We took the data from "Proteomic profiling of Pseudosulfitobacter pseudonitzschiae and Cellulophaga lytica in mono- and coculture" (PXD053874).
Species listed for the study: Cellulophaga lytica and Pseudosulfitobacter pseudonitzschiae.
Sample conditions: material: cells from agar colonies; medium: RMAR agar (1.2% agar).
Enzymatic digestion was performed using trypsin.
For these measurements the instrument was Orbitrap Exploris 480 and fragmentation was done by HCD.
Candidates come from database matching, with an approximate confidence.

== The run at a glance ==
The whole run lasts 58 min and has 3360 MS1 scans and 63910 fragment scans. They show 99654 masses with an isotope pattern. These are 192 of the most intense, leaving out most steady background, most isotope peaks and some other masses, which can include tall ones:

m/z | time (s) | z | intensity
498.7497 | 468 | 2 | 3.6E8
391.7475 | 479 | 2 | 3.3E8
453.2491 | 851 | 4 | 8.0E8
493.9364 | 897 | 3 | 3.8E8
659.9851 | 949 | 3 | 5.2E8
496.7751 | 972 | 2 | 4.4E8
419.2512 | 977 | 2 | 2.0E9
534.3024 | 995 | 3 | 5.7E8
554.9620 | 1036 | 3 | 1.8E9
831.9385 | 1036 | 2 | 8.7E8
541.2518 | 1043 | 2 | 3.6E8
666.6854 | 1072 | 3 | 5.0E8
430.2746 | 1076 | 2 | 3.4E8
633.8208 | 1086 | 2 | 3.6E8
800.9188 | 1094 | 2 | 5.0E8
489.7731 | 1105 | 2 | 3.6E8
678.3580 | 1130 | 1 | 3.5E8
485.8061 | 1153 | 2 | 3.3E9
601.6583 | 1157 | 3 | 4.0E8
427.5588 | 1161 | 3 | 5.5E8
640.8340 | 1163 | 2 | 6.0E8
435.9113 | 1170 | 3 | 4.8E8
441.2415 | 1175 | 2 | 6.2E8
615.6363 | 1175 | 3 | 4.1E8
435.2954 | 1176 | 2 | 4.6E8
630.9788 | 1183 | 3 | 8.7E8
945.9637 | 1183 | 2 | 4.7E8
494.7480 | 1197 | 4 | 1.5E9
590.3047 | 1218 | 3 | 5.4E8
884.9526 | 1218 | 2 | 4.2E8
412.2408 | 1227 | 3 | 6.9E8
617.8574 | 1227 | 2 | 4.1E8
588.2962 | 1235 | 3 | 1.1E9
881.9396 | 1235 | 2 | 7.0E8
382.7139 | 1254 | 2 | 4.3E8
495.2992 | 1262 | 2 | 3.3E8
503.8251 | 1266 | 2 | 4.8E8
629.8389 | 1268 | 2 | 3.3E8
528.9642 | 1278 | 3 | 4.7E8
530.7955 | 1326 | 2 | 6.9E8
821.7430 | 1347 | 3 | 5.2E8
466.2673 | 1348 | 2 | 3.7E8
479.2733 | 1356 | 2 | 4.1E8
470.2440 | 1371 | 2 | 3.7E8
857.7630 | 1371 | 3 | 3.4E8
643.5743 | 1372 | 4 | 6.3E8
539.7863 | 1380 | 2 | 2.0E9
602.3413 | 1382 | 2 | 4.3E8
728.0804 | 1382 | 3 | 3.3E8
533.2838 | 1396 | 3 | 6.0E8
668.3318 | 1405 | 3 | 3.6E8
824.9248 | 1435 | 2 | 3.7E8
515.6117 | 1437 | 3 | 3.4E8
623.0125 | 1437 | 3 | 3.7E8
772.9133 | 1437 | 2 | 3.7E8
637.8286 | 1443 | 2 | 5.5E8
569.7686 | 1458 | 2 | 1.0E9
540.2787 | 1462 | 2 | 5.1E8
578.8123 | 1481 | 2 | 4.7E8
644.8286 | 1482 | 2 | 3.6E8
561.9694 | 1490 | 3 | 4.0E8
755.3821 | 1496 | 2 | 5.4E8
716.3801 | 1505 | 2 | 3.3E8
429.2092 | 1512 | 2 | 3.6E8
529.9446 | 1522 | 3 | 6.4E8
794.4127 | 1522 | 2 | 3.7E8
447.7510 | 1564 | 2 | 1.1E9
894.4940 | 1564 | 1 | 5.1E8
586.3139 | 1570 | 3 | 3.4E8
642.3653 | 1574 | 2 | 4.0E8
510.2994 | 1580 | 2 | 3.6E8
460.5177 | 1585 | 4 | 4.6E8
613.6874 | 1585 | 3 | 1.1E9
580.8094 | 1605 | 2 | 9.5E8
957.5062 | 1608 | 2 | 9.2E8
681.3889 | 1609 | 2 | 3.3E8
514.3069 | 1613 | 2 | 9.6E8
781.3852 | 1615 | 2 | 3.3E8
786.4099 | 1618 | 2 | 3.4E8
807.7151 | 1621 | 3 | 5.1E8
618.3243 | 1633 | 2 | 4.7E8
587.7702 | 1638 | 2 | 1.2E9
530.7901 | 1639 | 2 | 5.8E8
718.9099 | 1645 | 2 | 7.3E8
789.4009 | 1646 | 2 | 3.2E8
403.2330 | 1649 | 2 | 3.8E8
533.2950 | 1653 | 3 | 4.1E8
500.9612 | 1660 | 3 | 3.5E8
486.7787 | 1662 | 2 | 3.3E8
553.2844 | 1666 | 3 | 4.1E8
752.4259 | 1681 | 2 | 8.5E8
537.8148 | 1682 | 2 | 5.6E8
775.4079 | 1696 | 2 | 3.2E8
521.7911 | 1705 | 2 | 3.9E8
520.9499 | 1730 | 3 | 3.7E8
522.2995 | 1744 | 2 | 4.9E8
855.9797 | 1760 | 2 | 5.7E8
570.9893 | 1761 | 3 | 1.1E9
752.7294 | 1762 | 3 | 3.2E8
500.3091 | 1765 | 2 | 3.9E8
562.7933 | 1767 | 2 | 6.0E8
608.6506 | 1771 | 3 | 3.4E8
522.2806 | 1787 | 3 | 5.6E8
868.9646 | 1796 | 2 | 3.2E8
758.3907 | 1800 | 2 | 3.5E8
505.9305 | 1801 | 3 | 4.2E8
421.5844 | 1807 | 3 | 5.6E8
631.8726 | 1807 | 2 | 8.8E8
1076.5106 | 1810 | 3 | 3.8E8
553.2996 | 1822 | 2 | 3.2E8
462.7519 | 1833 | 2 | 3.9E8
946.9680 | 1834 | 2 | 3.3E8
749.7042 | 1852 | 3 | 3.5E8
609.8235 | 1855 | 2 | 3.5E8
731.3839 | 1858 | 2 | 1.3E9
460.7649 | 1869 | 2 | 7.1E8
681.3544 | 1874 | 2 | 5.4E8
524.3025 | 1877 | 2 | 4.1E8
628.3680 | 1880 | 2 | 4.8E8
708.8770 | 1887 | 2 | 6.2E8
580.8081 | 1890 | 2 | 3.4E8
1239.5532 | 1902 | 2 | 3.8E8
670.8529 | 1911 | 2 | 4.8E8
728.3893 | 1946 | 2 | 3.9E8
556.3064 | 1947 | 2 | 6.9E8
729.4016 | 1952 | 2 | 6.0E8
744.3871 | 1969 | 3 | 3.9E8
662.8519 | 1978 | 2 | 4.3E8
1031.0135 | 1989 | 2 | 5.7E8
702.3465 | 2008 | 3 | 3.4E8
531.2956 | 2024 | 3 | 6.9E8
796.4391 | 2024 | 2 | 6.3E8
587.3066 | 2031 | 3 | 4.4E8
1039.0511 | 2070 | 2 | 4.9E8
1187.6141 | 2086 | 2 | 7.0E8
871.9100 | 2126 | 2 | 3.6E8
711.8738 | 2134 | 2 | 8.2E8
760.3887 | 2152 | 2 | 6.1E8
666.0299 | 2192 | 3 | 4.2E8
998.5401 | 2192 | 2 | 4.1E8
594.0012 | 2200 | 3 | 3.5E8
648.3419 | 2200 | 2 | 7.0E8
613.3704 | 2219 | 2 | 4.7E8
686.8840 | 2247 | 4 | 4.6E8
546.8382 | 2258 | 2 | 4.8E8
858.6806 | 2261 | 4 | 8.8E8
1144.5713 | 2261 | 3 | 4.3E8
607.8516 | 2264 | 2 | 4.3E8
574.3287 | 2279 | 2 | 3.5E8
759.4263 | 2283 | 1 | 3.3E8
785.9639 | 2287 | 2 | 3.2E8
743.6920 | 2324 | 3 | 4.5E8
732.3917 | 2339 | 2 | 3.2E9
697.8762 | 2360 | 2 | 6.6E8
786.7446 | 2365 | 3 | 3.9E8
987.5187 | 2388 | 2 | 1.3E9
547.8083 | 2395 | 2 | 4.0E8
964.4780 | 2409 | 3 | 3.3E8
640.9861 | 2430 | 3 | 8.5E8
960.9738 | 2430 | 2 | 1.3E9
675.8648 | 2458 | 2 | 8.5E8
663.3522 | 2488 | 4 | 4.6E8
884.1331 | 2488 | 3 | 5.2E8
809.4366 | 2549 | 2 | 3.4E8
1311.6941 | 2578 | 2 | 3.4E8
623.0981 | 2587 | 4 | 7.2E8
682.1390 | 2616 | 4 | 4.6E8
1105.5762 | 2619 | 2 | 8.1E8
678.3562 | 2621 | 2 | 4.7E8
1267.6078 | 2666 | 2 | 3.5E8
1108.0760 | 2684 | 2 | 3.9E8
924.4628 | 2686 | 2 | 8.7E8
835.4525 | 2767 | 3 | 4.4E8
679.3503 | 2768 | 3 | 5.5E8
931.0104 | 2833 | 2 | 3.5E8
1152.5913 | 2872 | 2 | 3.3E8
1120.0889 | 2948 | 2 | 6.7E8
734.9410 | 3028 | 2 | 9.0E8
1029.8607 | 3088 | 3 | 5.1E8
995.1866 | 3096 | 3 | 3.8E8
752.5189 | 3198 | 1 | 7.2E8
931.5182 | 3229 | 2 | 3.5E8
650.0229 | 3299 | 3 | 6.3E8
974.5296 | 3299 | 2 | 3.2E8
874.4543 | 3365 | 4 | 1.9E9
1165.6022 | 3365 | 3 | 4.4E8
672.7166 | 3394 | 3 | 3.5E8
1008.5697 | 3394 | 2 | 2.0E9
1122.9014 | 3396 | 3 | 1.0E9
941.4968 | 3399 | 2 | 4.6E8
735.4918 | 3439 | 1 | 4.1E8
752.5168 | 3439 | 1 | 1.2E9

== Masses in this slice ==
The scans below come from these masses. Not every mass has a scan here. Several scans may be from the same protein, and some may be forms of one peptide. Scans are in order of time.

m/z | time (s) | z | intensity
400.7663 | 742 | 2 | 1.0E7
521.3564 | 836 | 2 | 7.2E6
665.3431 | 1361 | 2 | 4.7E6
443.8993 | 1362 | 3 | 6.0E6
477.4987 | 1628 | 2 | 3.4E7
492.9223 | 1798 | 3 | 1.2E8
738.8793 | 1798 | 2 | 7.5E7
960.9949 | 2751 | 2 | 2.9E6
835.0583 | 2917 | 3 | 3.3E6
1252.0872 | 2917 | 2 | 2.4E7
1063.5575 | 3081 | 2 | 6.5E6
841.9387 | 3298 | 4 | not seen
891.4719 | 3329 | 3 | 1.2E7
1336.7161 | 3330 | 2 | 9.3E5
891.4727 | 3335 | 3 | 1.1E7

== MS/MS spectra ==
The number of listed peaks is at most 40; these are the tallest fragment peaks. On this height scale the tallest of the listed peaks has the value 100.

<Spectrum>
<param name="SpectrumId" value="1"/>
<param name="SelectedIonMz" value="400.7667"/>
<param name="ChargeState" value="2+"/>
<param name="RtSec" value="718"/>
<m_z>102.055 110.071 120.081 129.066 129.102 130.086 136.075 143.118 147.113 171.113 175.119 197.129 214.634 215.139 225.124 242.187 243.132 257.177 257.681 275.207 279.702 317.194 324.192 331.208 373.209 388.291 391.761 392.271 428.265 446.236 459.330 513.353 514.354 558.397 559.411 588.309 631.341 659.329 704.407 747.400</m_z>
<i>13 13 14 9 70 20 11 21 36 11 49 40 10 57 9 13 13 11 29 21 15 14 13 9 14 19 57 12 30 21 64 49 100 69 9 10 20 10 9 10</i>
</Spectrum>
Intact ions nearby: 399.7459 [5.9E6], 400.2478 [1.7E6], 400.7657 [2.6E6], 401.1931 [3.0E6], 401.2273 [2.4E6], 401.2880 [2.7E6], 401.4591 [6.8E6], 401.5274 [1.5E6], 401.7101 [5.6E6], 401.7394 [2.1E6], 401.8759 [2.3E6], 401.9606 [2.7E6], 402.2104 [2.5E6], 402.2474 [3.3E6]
Candidate peptides:
  EIVALKK, 0.98
Marked peaks: 129.102 y1-H2O, 558.397 y5, 459.330 y4, 215.139 a2, 391.761 precursor-H2O²⁺, 147.113 y1, 275.207 y2, 130.086 y1-NH3, 388.291 y3, 279.702 y5²⁺, 243.132 b2, 102.055 a1, 324.192 b3-H2O, 225.124 b2-H2O

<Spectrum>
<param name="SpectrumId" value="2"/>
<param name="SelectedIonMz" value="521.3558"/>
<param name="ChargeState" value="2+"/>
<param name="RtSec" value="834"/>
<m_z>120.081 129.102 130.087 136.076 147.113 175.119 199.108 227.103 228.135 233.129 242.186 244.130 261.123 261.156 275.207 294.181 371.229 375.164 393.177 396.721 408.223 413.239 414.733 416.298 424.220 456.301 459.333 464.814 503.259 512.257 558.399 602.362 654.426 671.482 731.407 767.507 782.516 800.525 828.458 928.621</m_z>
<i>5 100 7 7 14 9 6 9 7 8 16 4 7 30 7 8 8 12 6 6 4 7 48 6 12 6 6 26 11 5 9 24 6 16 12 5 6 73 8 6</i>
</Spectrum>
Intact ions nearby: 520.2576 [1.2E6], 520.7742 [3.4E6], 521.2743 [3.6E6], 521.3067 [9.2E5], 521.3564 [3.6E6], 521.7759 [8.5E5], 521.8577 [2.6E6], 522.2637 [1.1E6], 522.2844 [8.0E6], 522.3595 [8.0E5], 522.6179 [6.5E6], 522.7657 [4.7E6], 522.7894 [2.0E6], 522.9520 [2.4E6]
Relative to scan 1, the neutral mass is about 241.18 Da heavier. Recurring here: scan 1's y1, y2, y4 and y5.
Candidate peptides:
  LKEIVALKK, 0.99
Marked peaks: 129.102 y1-H2O, 800.525 y7, 464.814 y8²⁺, 242.186 b2, 671.482 y6, 147.113 y1, 558.399 y5, 371.229 b3, 130.087 y1-NH3, 413.239 int(EIVA), 275.207 y2, 928.621 y8, 782.516 y7-H2O, 456.301 y8-NH3²⁺, 459.333 y4, 654.426 b6, 767.507 b7

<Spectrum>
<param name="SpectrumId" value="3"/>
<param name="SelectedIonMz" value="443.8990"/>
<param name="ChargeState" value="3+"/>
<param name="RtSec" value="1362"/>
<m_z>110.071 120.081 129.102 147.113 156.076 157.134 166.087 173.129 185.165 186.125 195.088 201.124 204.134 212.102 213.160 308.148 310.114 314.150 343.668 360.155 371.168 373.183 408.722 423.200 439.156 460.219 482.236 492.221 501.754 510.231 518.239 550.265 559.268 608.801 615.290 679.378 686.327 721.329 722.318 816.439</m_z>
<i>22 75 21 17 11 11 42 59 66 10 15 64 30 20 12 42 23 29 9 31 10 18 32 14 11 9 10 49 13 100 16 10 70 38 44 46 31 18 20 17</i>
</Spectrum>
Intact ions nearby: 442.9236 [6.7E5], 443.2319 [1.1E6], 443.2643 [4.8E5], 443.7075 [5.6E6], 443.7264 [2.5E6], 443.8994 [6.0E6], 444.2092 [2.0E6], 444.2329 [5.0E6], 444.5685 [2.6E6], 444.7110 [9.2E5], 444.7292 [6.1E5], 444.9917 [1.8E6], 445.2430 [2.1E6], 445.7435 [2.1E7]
Candidate peptides:
  LVDDAHGFGTLGK, 0.99
Marked peaks: 120.081 imm(F), 559.268 y11²⁺, 185.165 a2, 201.124 y4-NH3²⁺, 679.378 y7, 608.801 y12²⁺, 408.722 y8²⁺, 204.134 y2, 110.071 imm(H), 129.102 y1-H2O, 373.183 y11³⁺, 147.113 y1, 816.439 y8, 195.088 int(HG), 501.754 y10²⁺, 213.160 b2, 439.156 int(DDAH), 550.265 y11-H2O²⁺, 186.125 y2-H2O

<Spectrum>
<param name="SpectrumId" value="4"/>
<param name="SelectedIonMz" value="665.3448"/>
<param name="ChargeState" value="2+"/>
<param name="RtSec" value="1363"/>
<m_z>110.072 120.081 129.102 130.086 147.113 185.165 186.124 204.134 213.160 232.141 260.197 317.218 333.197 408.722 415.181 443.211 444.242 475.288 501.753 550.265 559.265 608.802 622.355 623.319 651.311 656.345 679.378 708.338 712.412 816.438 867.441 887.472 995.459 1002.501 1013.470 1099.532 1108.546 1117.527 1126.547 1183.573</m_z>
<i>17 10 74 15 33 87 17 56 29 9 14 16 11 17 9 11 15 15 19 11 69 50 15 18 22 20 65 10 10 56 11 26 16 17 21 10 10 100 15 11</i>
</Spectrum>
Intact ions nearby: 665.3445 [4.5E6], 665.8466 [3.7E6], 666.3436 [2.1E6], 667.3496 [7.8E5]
The same neutral mass as scan 3, in a different charge state and at about the same time. Shared peaks include that scan's y1, y2, y7, y8, y8²⁺, y10²⁺, y11²⁺ and y12²⁺.
Candidate peptides:
  LVDDAHGFGTLGK, 0.99
Marked peaks: 1117.527 y11, 185.165 a2, 129.102 y1-H2O, 559.265 y11²⁺, 679.378 y7, 204.134 y2, 816.438 y8, 608.802 y12²⁺, 147.113 y1, 213.160 b2, 887.472 y9, 651.311 b6, 1013.470 b10, 656.345 precursor-H2O²⁺, 501.753 y10²⁺, 623.319 a6, 186.124 y2-H2O, 408.722 y8²⁺, 1002.501 y10, 110.072 imm(H), 995.459 b10-H2O, 317.218 y3, 622.355 y6, 1126.547 b11, 475.288 y5, 130.086 y1-NH3, 444.242 y9²⁺, 443.211 b4, 550.265 y11-H2O²⁺, 1183.573 b12, 708.338 b7, 1108.546 b11-H2O, 120.081 imm(F)

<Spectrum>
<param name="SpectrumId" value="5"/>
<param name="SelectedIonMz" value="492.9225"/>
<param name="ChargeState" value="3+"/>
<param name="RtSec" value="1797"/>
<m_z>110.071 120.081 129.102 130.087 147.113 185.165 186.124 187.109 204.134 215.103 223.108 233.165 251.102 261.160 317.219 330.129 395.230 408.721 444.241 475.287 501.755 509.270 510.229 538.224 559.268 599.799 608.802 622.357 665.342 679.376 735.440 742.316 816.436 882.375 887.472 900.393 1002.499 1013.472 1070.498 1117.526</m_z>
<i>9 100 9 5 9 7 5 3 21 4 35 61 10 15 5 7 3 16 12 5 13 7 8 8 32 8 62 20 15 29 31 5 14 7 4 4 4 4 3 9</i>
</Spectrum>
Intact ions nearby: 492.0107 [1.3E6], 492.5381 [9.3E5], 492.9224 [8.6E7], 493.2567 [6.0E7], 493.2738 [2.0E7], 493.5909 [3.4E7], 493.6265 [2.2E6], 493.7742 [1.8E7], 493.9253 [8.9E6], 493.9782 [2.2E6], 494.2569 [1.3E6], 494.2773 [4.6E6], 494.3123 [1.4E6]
Relative to scan 3, the neutral mass is about 147.07 Da heavier. The peaks in common include that scan's y1, y2, y7, y8, y8²⁺, y10²⁺, y11²⁺ and y12²⁺.
Candidate peptides:
  FLVDDAHGFGTLGK, 0.99
Marked peaks: 120.081 imm(F), 608.802 y12²⁺, 233.165 a2, 559.268 y11²⁺, 679.376 y7, 204.134 y2, 622.357 y6, 408.721 y8²⁺, 665.342 y13²⁺, 261.160 b2, 816.436 y8, 501.755 y10²⁺, 444.241 y9²⁺, 129.102 y1-H2O, 1117.526 y11, 110.071 imm(H), 147.113 y1, 599.799 y12-H2O²⁺, 330.129 int(VDD), 130.087 y1-NH3, 317.219 y3, 186.124 y2-H2O, 475.287 y5, 215.103 int(VD), 1002.499 y10, 887.472 y9, 187.109 y2-NH3

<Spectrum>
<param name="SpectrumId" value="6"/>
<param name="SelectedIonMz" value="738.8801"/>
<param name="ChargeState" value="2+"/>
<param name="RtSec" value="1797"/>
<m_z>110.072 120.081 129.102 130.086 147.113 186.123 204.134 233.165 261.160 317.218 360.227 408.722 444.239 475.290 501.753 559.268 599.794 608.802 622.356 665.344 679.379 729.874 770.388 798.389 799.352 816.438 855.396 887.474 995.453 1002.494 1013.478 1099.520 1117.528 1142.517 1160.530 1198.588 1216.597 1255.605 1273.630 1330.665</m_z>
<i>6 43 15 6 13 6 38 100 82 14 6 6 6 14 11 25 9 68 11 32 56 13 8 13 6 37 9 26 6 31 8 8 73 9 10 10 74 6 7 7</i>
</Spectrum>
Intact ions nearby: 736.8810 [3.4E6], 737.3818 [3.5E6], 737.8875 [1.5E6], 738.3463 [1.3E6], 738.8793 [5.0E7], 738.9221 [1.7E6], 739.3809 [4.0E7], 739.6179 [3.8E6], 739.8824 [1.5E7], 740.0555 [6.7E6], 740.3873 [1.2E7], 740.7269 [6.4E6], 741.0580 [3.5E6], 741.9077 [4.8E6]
The same neutral mass as scan 5, in a different charge state and at about the same time. The peaks in common include that scan's y9, y9²⁺, y10, y10²⁺, y11, y11²⁺, y12²⁺ and y13²⁺.
Candidate peptides:
  FLVDDAHGFGTLGK, 0.99
Marked peaks: 233.165 a2, 261.160 b2, 1216.597 y12, 1117.528 y11, 608.802 y12²⁺, 679.379 y7, 120.081 imm(F), 204.134 y2, 816.438 y8, 665.344 y13²⁺, 1002.494 y10, 887.474 y9, 559.268 y11²⁺, 129.102 y1-H2O, 317.218 y3, 475.290 y5, 729.874 precursor-H2O²⁺, 147.113 y1, 501.753 y10²⁺, 622.356 y6, 1198.588 y12-H2O, 1160.530 b11, 1142.517 b11-H2O, 599.794 y12-H2O²⁺, 855.396 b8, 1099.520 y11-H2O, 1273.630 b12, 186.123 y2-H2O, 1255.605 b12-H2O, 408.722 y8²⁺, 444.239 y9²⁺, 130.086 y1-NH3, 360.227 b3, 110.072 imm(H)

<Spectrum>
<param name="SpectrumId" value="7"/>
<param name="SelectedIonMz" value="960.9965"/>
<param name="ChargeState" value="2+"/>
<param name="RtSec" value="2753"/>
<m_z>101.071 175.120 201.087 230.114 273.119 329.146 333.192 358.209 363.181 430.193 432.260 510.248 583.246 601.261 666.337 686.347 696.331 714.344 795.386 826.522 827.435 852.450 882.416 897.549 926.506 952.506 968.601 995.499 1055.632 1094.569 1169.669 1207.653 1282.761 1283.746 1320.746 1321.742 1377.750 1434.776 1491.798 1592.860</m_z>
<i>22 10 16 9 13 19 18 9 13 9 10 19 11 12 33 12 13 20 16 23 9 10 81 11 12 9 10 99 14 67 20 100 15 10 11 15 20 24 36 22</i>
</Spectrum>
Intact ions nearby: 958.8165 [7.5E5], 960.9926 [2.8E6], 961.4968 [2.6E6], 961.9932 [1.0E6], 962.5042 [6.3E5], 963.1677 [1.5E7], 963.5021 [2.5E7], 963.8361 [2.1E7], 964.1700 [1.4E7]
Candidate peptides:
  AEQTGGGILVISEGVFGMR, 0.99
Marked peaks: 1207.653 y11, 995.499 y9, 882.416 y8, 1094.569 y10, 1491.798 y15, 666.337 y6, 1434.776 y14, 1592.860 y16, 101.071 imm(Q), 1377.750 y13, 714.344 b8, 510.248 y4, 329.146 b3, 201.087 b2, 795.386 y7, 1321.742 y12 13C, 363.181 y3, 696.331 b8-H2O, 273.119 int(TGGG), 926.506 b10, 686.347 a8, 601.261 b7, 1320.746 y12, 583.246 b7-H2O, 175.120 y1, 852.450 y17-NH3²⁺, 430.193 b4, 230.114 int(QT), 827.435 b9

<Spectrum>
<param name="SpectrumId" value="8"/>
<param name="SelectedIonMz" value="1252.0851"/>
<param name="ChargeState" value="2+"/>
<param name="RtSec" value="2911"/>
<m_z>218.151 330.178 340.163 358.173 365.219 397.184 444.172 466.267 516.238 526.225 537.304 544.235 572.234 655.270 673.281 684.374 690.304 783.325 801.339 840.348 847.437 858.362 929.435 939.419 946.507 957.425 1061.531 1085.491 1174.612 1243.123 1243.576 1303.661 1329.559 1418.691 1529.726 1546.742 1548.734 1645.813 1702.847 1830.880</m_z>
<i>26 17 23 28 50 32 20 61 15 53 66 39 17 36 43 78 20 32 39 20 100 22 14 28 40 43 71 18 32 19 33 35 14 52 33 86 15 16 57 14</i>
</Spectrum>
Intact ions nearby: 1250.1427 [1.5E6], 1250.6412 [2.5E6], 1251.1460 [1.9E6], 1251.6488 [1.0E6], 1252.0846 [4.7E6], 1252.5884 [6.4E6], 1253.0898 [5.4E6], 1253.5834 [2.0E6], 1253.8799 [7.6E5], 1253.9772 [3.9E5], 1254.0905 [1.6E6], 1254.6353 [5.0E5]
Candidate peptides:
  TGAGAGEEQGVQDEIDVYFATFAK, 0.99
Marked peaks: 847.437 y7, 1546.742 y13, 684.374 y6, 1061.531 y9, 537.304 y5, 466.267 y4, 1702.847 y15, 526.225 b7-H2O, 1418.691 y12, 365.219 y3, 957.425 b11, 673.281 b8, 946.507 y8, 544.235 b7, 801.339 b9, 655.270 b8-H2O, 1303.661 y11, 1243.576 precursor-NH3²⁺, 1529.726 y13-NH3, 783.325 b9-H2O, 397.184 b6-H2O, 1174.612 y10, 358.173 b5, 939.419 b11-H2O, 218.151 y2, 340.163 b5-H2O, 858.362 b10, 840.348 b10-H2O, 444.172 int(GEEQ), 1085.491 b12, 330.178 a5, 1645.813 y14, 929.435 a11, 1830.880 y16, 1329.559 b14

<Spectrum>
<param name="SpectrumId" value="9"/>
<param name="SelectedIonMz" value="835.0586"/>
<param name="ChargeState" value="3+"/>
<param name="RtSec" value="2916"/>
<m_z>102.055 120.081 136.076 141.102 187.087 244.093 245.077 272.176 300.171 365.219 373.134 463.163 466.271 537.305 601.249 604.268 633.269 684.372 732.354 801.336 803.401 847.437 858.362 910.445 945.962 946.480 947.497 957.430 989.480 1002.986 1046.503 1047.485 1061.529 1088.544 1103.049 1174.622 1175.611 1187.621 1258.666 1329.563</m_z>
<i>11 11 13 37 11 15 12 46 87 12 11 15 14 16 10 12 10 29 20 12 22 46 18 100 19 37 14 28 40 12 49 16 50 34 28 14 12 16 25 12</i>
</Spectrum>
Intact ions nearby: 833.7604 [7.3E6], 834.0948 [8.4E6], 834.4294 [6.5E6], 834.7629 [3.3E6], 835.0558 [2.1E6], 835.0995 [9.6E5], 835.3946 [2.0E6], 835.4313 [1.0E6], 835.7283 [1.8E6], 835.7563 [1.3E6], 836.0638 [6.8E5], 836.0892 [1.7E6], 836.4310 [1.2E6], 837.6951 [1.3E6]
Same neutral mass as scan 8, at another charge and at about the same time. Shared peaks include scan 8's b14, y3, y4, y5, y6, y7, y9 and y10.
Candidate peptides:
  TGAGAGEEQGVQDEIDVYFATFAK, 0.90
Marked peaks: 1061.529 y9, 847.437 y7, 684.372 y6, 957.430 b11, 858.362 b10, 537.305 y5, 1174.622 y10, 466.271 y4, 136.076 imm(Y), 365.219 y3, 1329.563 b14, 801.336 b9, 373.134 int(QDE), 102.055 imm(E), 120.081 imm(F)

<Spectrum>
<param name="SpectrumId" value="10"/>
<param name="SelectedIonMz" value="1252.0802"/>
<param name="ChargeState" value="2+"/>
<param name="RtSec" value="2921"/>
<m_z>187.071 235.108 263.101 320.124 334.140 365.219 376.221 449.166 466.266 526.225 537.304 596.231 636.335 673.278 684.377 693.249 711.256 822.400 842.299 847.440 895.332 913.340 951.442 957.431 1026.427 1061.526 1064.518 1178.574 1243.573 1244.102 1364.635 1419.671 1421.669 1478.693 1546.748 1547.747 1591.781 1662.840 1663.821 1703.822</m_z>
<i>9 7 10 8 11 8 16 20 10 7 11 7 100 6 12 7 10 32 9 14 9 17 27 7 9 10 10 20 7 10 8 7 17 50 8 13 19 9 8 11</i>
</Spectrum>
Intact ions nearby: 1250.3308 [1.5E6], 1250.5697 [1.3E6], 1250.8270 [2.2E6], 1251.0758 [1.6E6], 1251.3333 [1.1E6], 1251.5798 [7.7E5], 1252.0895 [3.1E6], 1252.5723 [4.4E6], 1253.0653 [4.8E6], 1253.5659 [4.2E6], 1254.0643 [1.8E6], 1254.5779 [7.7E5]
Same neutral mass as scan 9, in a different charge state and at about the same time. The peaks in common include that scan's b11, y3, y4, y5, y6, y7 and y9.
Candidate peptides:
  TGAGAGEEQGVQDEIDVYFATFAK, 0.90
Marked peaks: 847.440 y7, 1547.747 y13 13C, 684.377 y6, 537.304 y5, 466.266 y4, 1061.526 y9, 365.219 y3, 1546.748 y13, 526.225 b7-H2O, 1243.573 precursor-NH3²⁺, 957.431 b11, 673.278 b8

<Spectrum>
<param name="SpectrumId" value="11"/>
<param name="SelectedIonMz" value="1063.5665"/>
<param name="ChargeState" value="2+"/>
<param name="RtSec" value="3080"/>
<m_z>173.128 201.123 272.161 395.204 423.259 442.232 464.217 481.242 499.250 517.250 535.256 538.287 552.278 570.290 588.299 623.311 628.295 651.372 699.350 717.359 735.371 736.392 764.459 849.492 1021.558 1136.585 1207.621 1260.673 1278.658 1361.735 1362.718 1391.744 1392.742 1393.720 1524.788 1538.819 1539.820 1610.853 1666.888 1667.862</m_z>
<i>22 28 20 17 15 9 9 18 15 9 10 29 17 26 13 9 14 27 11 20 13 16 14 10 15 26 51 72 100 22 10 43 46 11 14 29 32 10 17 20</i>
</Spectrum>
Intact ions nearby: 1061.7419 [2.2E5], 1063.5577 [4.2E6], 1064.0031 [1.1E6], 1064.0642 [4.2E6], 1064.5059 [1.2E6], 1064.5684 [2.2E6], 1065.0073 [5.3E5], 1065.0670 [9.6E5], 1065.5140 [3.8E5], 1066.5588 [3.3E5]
Candidate peptides:
  SLASTGAFIAADQEIIDYLK, 0.90
Marked peaks: 1278.658 y11, 1207.621 y10, 1392.742 y12 13C, 1391.744 y12, 1539.820 y13 13C, 1538.819 y13, 538.287 y4, 201.123 b2, 651.372 y5, 1136.585 y9, 570.290 b7-H2O, 173.128 a2, 717.359 b8-H2O, 272.161 b3, 499.250 b6-H2O, 1021.558 y8, 423.259 y3, 764.459 y6, 588.299 b7, 735.371 b8, 442.232 b5-H2O
Likely interfering peptide: TDEQEYTPWQILLDGYR [z=2] - 395.204 y3, 623.311 y5, 1260.673 y10, 1524.788 y12

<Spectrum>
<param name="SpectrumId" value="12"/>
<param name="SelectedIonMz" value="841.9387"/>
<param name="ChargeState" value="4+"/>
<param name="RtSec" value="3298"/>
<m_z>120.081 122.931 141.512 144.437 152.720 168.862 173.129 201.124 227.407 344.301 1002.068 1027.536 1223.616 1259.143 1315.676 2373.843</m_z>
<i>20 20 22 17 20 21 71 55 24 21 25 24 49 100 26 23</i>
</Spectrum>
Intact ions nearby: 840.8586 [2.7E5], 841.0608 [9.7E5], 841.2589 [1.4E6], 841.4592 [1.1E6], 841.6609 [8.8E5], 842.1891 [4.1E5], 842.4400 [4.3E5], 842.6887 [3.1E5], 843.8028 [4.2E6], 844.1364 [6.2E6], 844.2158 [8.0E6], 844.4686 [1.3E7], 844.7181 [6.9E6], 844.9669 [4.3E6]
Candidate peptides:
  SLASTGAFIAADQEIIDYLKYNLRSQMFAK, 0.60
Marked peaks: 1259.143 y21²⁺, 173.129 a2, 201.124 b2, 1223.616 y20²⁺, 1315.676 y22²⁺, 120.081 imm(F)

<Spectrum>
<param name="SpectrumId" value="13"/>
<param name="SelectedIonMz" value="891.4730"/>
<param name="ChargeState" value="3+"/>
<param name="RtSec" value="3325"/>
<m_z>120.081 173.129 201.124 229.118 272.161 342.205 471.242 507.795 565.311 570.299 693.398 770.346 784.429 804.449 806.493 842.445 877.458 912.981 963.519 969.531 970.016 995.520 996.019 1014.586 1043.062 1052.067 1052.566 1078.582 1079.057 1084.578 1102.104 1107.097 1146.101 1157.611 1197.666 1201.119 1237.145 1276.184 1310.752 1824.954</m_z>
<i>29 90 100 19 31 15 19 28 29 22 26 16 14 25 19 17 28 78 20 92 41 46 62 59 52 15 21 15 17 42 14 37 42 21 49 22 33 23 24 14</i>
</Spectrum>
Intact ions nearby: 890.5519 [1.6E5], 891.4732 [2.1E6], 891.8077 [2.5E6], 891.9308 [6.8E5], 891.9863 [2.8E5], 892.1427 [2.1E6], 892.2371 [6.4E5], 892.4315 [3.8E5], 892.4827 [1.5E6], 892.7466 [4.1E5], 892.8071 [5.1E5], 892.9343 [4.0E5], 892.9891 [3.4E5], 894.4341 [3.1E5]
Compared with scan 11, this peptide measures about 546.28 Da heavier. The peaks in common include that scan's b2 and b3. Moved by the same mass: that scan's y4 to 1084.578 (y8 here), y5 to 1197.666 (y9 here), y6 to 1310.752 (y10 here), y11 to 1824.954 (y15 here).
Candidate peptides:
  SLASTGAFIAADQEIIDYLKYNLR, 0.99
Marked peaks: 201.124 b2, 969.531 y16²⁺, 173.129 a2, 912.981 y15²⁺, 1043.062 y17²⁺, 1197.666 y9, 1084.578 y8, 1107.097 y19²⁺, 272.161 b3, 120.081 imm(F), 565.311 y4, 877.458 y14²⁺, 693.398 y5, 1310.752 y10, 570.299 b7-H2O, 1201.119 y21²⁺, 1157.611 y20²⁺, 229.118 int(ID), 806.493 y6, 342.205 int(IID), 1078.582 y18²⁺, 784.429 y12²⁺, 1824.954 y15

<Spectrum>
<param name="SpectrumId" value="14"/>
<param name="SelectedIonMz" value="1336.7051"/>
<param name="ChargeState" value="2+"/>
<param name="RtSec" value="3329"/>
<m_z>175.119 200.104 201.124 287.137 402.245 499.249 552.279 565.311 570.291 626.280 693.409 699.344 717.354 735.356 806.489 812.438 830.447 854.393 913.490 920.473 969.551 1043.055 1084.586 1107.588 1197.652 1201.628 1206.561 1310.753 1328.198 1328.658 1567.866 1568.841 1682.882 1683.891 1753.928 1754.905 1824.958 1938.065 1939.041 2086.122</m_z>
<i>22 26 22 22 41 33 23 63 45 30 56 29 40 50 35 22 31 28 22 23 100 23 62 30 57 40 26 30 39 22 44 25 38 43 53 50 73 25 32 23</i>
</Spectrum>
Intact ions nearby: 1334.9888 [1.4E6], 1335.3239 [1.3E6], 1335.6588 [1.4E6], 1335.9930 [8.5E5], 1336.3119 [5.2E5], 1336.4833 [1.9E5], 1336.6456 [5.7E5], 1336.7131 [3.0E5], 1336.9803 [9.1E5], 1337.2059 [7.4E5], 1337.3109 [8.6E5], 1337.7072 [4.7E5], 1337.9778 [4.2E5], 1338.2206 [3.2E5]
Same neutral mass as scan 13, at another charge and at about the same time. Shared peaks include scan 13's y4, y5, y6, y8, y9, y10, y15 and y17²⁺.
Candidate peptides:
  SLASTGAFIAADQEIIDYLKYNLR, 0.99
Marked peaks: 969.551 y7, 1824.958 y15, 565.311 y4, 1084.586 y8, 1197.652 y9, 693.409 y5, 1753.928 y14, 735.356 b8, 570.291 b7-H2O, 1567.866 y12, 1683.891 y13 13C, 402.245 y3, 717.354 b8-H2O, 1328.198 precursor-NH3²⁺, 1682.882 y13, 806.489 y6, 499.249 b6-H2O, 830.447 b9-H2O, 1310.753 y10, 1938.065 y16, 1043.055 y17²⁺, 201.124 b2, 175.119 y1

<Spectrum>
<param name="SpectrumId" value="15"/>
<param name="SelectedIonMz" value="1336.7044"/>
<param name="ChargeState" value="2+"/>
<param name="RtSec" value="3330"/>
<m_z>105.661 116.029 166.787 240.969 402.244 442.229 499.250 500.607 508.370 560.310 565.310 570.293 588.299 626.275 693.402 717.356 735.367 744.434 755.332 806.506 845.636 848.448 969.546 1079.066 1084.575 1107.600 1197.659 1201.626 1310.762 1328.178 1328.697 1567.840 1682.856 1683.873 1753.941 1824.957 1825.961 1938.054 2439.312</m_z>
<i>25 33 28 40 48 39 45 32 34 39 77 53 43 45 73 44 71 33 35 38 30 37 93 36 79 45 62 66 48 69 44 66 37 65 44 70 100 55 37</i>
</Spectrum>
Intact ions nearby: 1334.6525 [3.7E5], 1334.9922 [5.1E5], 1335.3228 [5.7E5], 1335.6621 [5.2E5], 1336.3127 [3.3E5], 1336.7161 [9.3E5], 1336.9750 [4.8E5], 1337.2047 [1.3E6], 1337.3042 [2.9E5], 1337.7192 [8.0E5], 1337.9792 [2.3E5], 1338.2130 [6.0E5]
Same precursor as scan 14 and at about the same time. Shared peaks include that scan's y7, y8, y9, y10, y12, y13, y15 and y16.
Candidate peptides:
  SLASTGAFIAADQEIIDYLKYNLR, 0.99
Marked peaks: 1825.961 y15 13C, 969.546 y7, 1084.575 y8, 565.310 y4, 693.402 y5, 735.367 b8, 1824.957 y15, 1328.178 precursor-NH3²⁺, 1567.840 y12, 1683.873 y13 13C, 1197.659 y9, 1938.054 y16, 570.293 b7-H2O, 402.244 y3, 1310.762 y10, 499.250 b6-H2O, 717.356 b8-H2O, 588.299 b7, 442.229 b5-H2O, 1682.856 y13, 848.448 b9

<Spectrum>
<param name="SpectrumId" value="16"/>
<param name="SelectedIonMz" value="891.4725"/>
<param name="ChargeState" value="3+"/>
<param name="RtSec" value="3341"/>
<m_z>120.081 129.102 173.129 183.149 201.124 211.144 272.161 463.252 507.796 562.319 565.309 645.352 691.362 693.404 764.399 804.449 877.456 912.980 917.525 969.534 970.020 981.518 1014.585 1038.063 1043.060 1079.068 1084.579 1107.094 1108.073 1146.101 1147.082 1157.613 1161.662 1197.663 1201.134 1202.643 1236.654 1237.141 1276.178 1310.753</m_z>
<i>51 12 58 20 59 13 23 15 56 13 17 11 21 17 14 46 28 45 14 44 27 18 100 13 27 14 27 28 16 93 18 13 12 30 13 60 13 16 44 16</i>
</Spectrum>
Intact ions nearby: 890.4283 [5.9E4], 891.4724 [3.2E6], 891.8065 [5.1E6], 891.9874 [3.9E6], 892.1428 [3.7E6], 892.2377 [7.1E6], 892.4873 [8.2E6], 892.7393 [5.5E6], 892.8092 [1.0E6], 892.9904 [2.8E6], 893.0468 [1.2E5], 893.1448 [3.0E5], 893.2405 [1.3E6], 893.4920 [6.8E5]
The same neutral mass as scan 14, at another charge and at about the same time. Recurring here: that scan's b2, y4, y5, y7, y8, y9, y10 and y17²⁺.
Candidate peptides:
  SLASTGAFIAADQEIIDYLKYNLR, 0.99
Marked peaks: 201.124 b2, 173.129 a2, 120.081 imm(F), 912.980 y15²⁺, 969.534 y7, 1197.663 y9, 1107.094 y19²⁺, 877.456 y14²⁺, 1043.060 y17²⁺, 1084.579 y8, 272.161 b3, 565.309 y4, 693.404 y5, 1310.753 y10, 1201.134 y21²⁺, 1157.613 y20²⁺, 1236.654 y22²⁺

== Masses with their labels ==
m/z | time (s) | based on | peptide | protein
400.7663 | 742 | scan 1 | EIVALKK | 8-amino-7-oxononanoate synthase (F0RAH6)
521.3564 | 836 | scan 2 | LKEIVALKK | 8-amino-7-oxononanoate synthase (F0RAH6)
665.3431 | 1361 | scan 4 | LVDDAHGFGTLGK | 8-amino-7-oxononanoate synthase (F0RAH6)
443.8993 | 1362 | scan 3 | LVDDAHGFGTLGK | 8-amino-7-oxononanoate synthase (F0RAH6)
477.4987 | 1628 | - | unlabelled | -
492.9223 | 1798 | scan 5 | FLVDDAHGFGTLGK | 8-amino-7-oxononanoate synthase (F0RAH6)
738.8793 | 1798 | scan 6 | FLVDDAHGFGTLGK | 8-amino-7-oxononanoate synthase (F0RAH6)
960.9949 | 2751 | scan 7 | AEQTGGGILVISEGVFGMR | 8-amino-7-oxononanoate synthase (F0RAH6)
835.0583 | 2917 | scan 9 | TGAGAGEEQGVQDEIDVYFATFAK | 8-amino-7-oxononanoate synthase (F0RAH6)
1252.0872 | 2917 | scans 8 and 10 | TGAGAGEEQGVQDEIDVYFATFAK | 8-amino-7-oxononanoate synthase (F0RAH6)
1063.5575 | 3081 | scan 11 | SLASTGAFIAADQEIIDYLK | 8-amino-7-oxononanoate synthase (F0RAH6)
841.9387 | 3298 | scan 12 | SLASTGAFIAADQEIIDYLKYNLRSQMFAK (uncertain) | 8-amino-7-oxononanoate synthase (F0RAH6), if the peptide is right
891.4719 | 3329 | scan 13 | SLASTGAFIAADQEIIDYLKYNLR | 8-amino-7-oxononanoate synthase (F0RAH6)
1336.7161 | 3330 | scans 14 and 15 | SLASTGAFIAADQEIIDYLKYNLR | 8-amino-7-oxononanoate synthase (F0RAH6)
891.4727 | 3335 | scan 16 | SLASTGAFIAADQEIIDYLKYNLR | 8-amino-7-oxononanoate synthase (F0RAH6)

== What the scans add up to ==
- Scans 1, 2, 3, 4, 5, 6, 7, 8, 9, 10, 11, 13, 14, 15 and 16: 8 peptides of 8-amino-7-oxononanoate synthase (Celly_2722, F0RAH6). These scans cover residues 175-193, 199-207 and 213-274 of its 419 residues. Scan 12 may belong here too.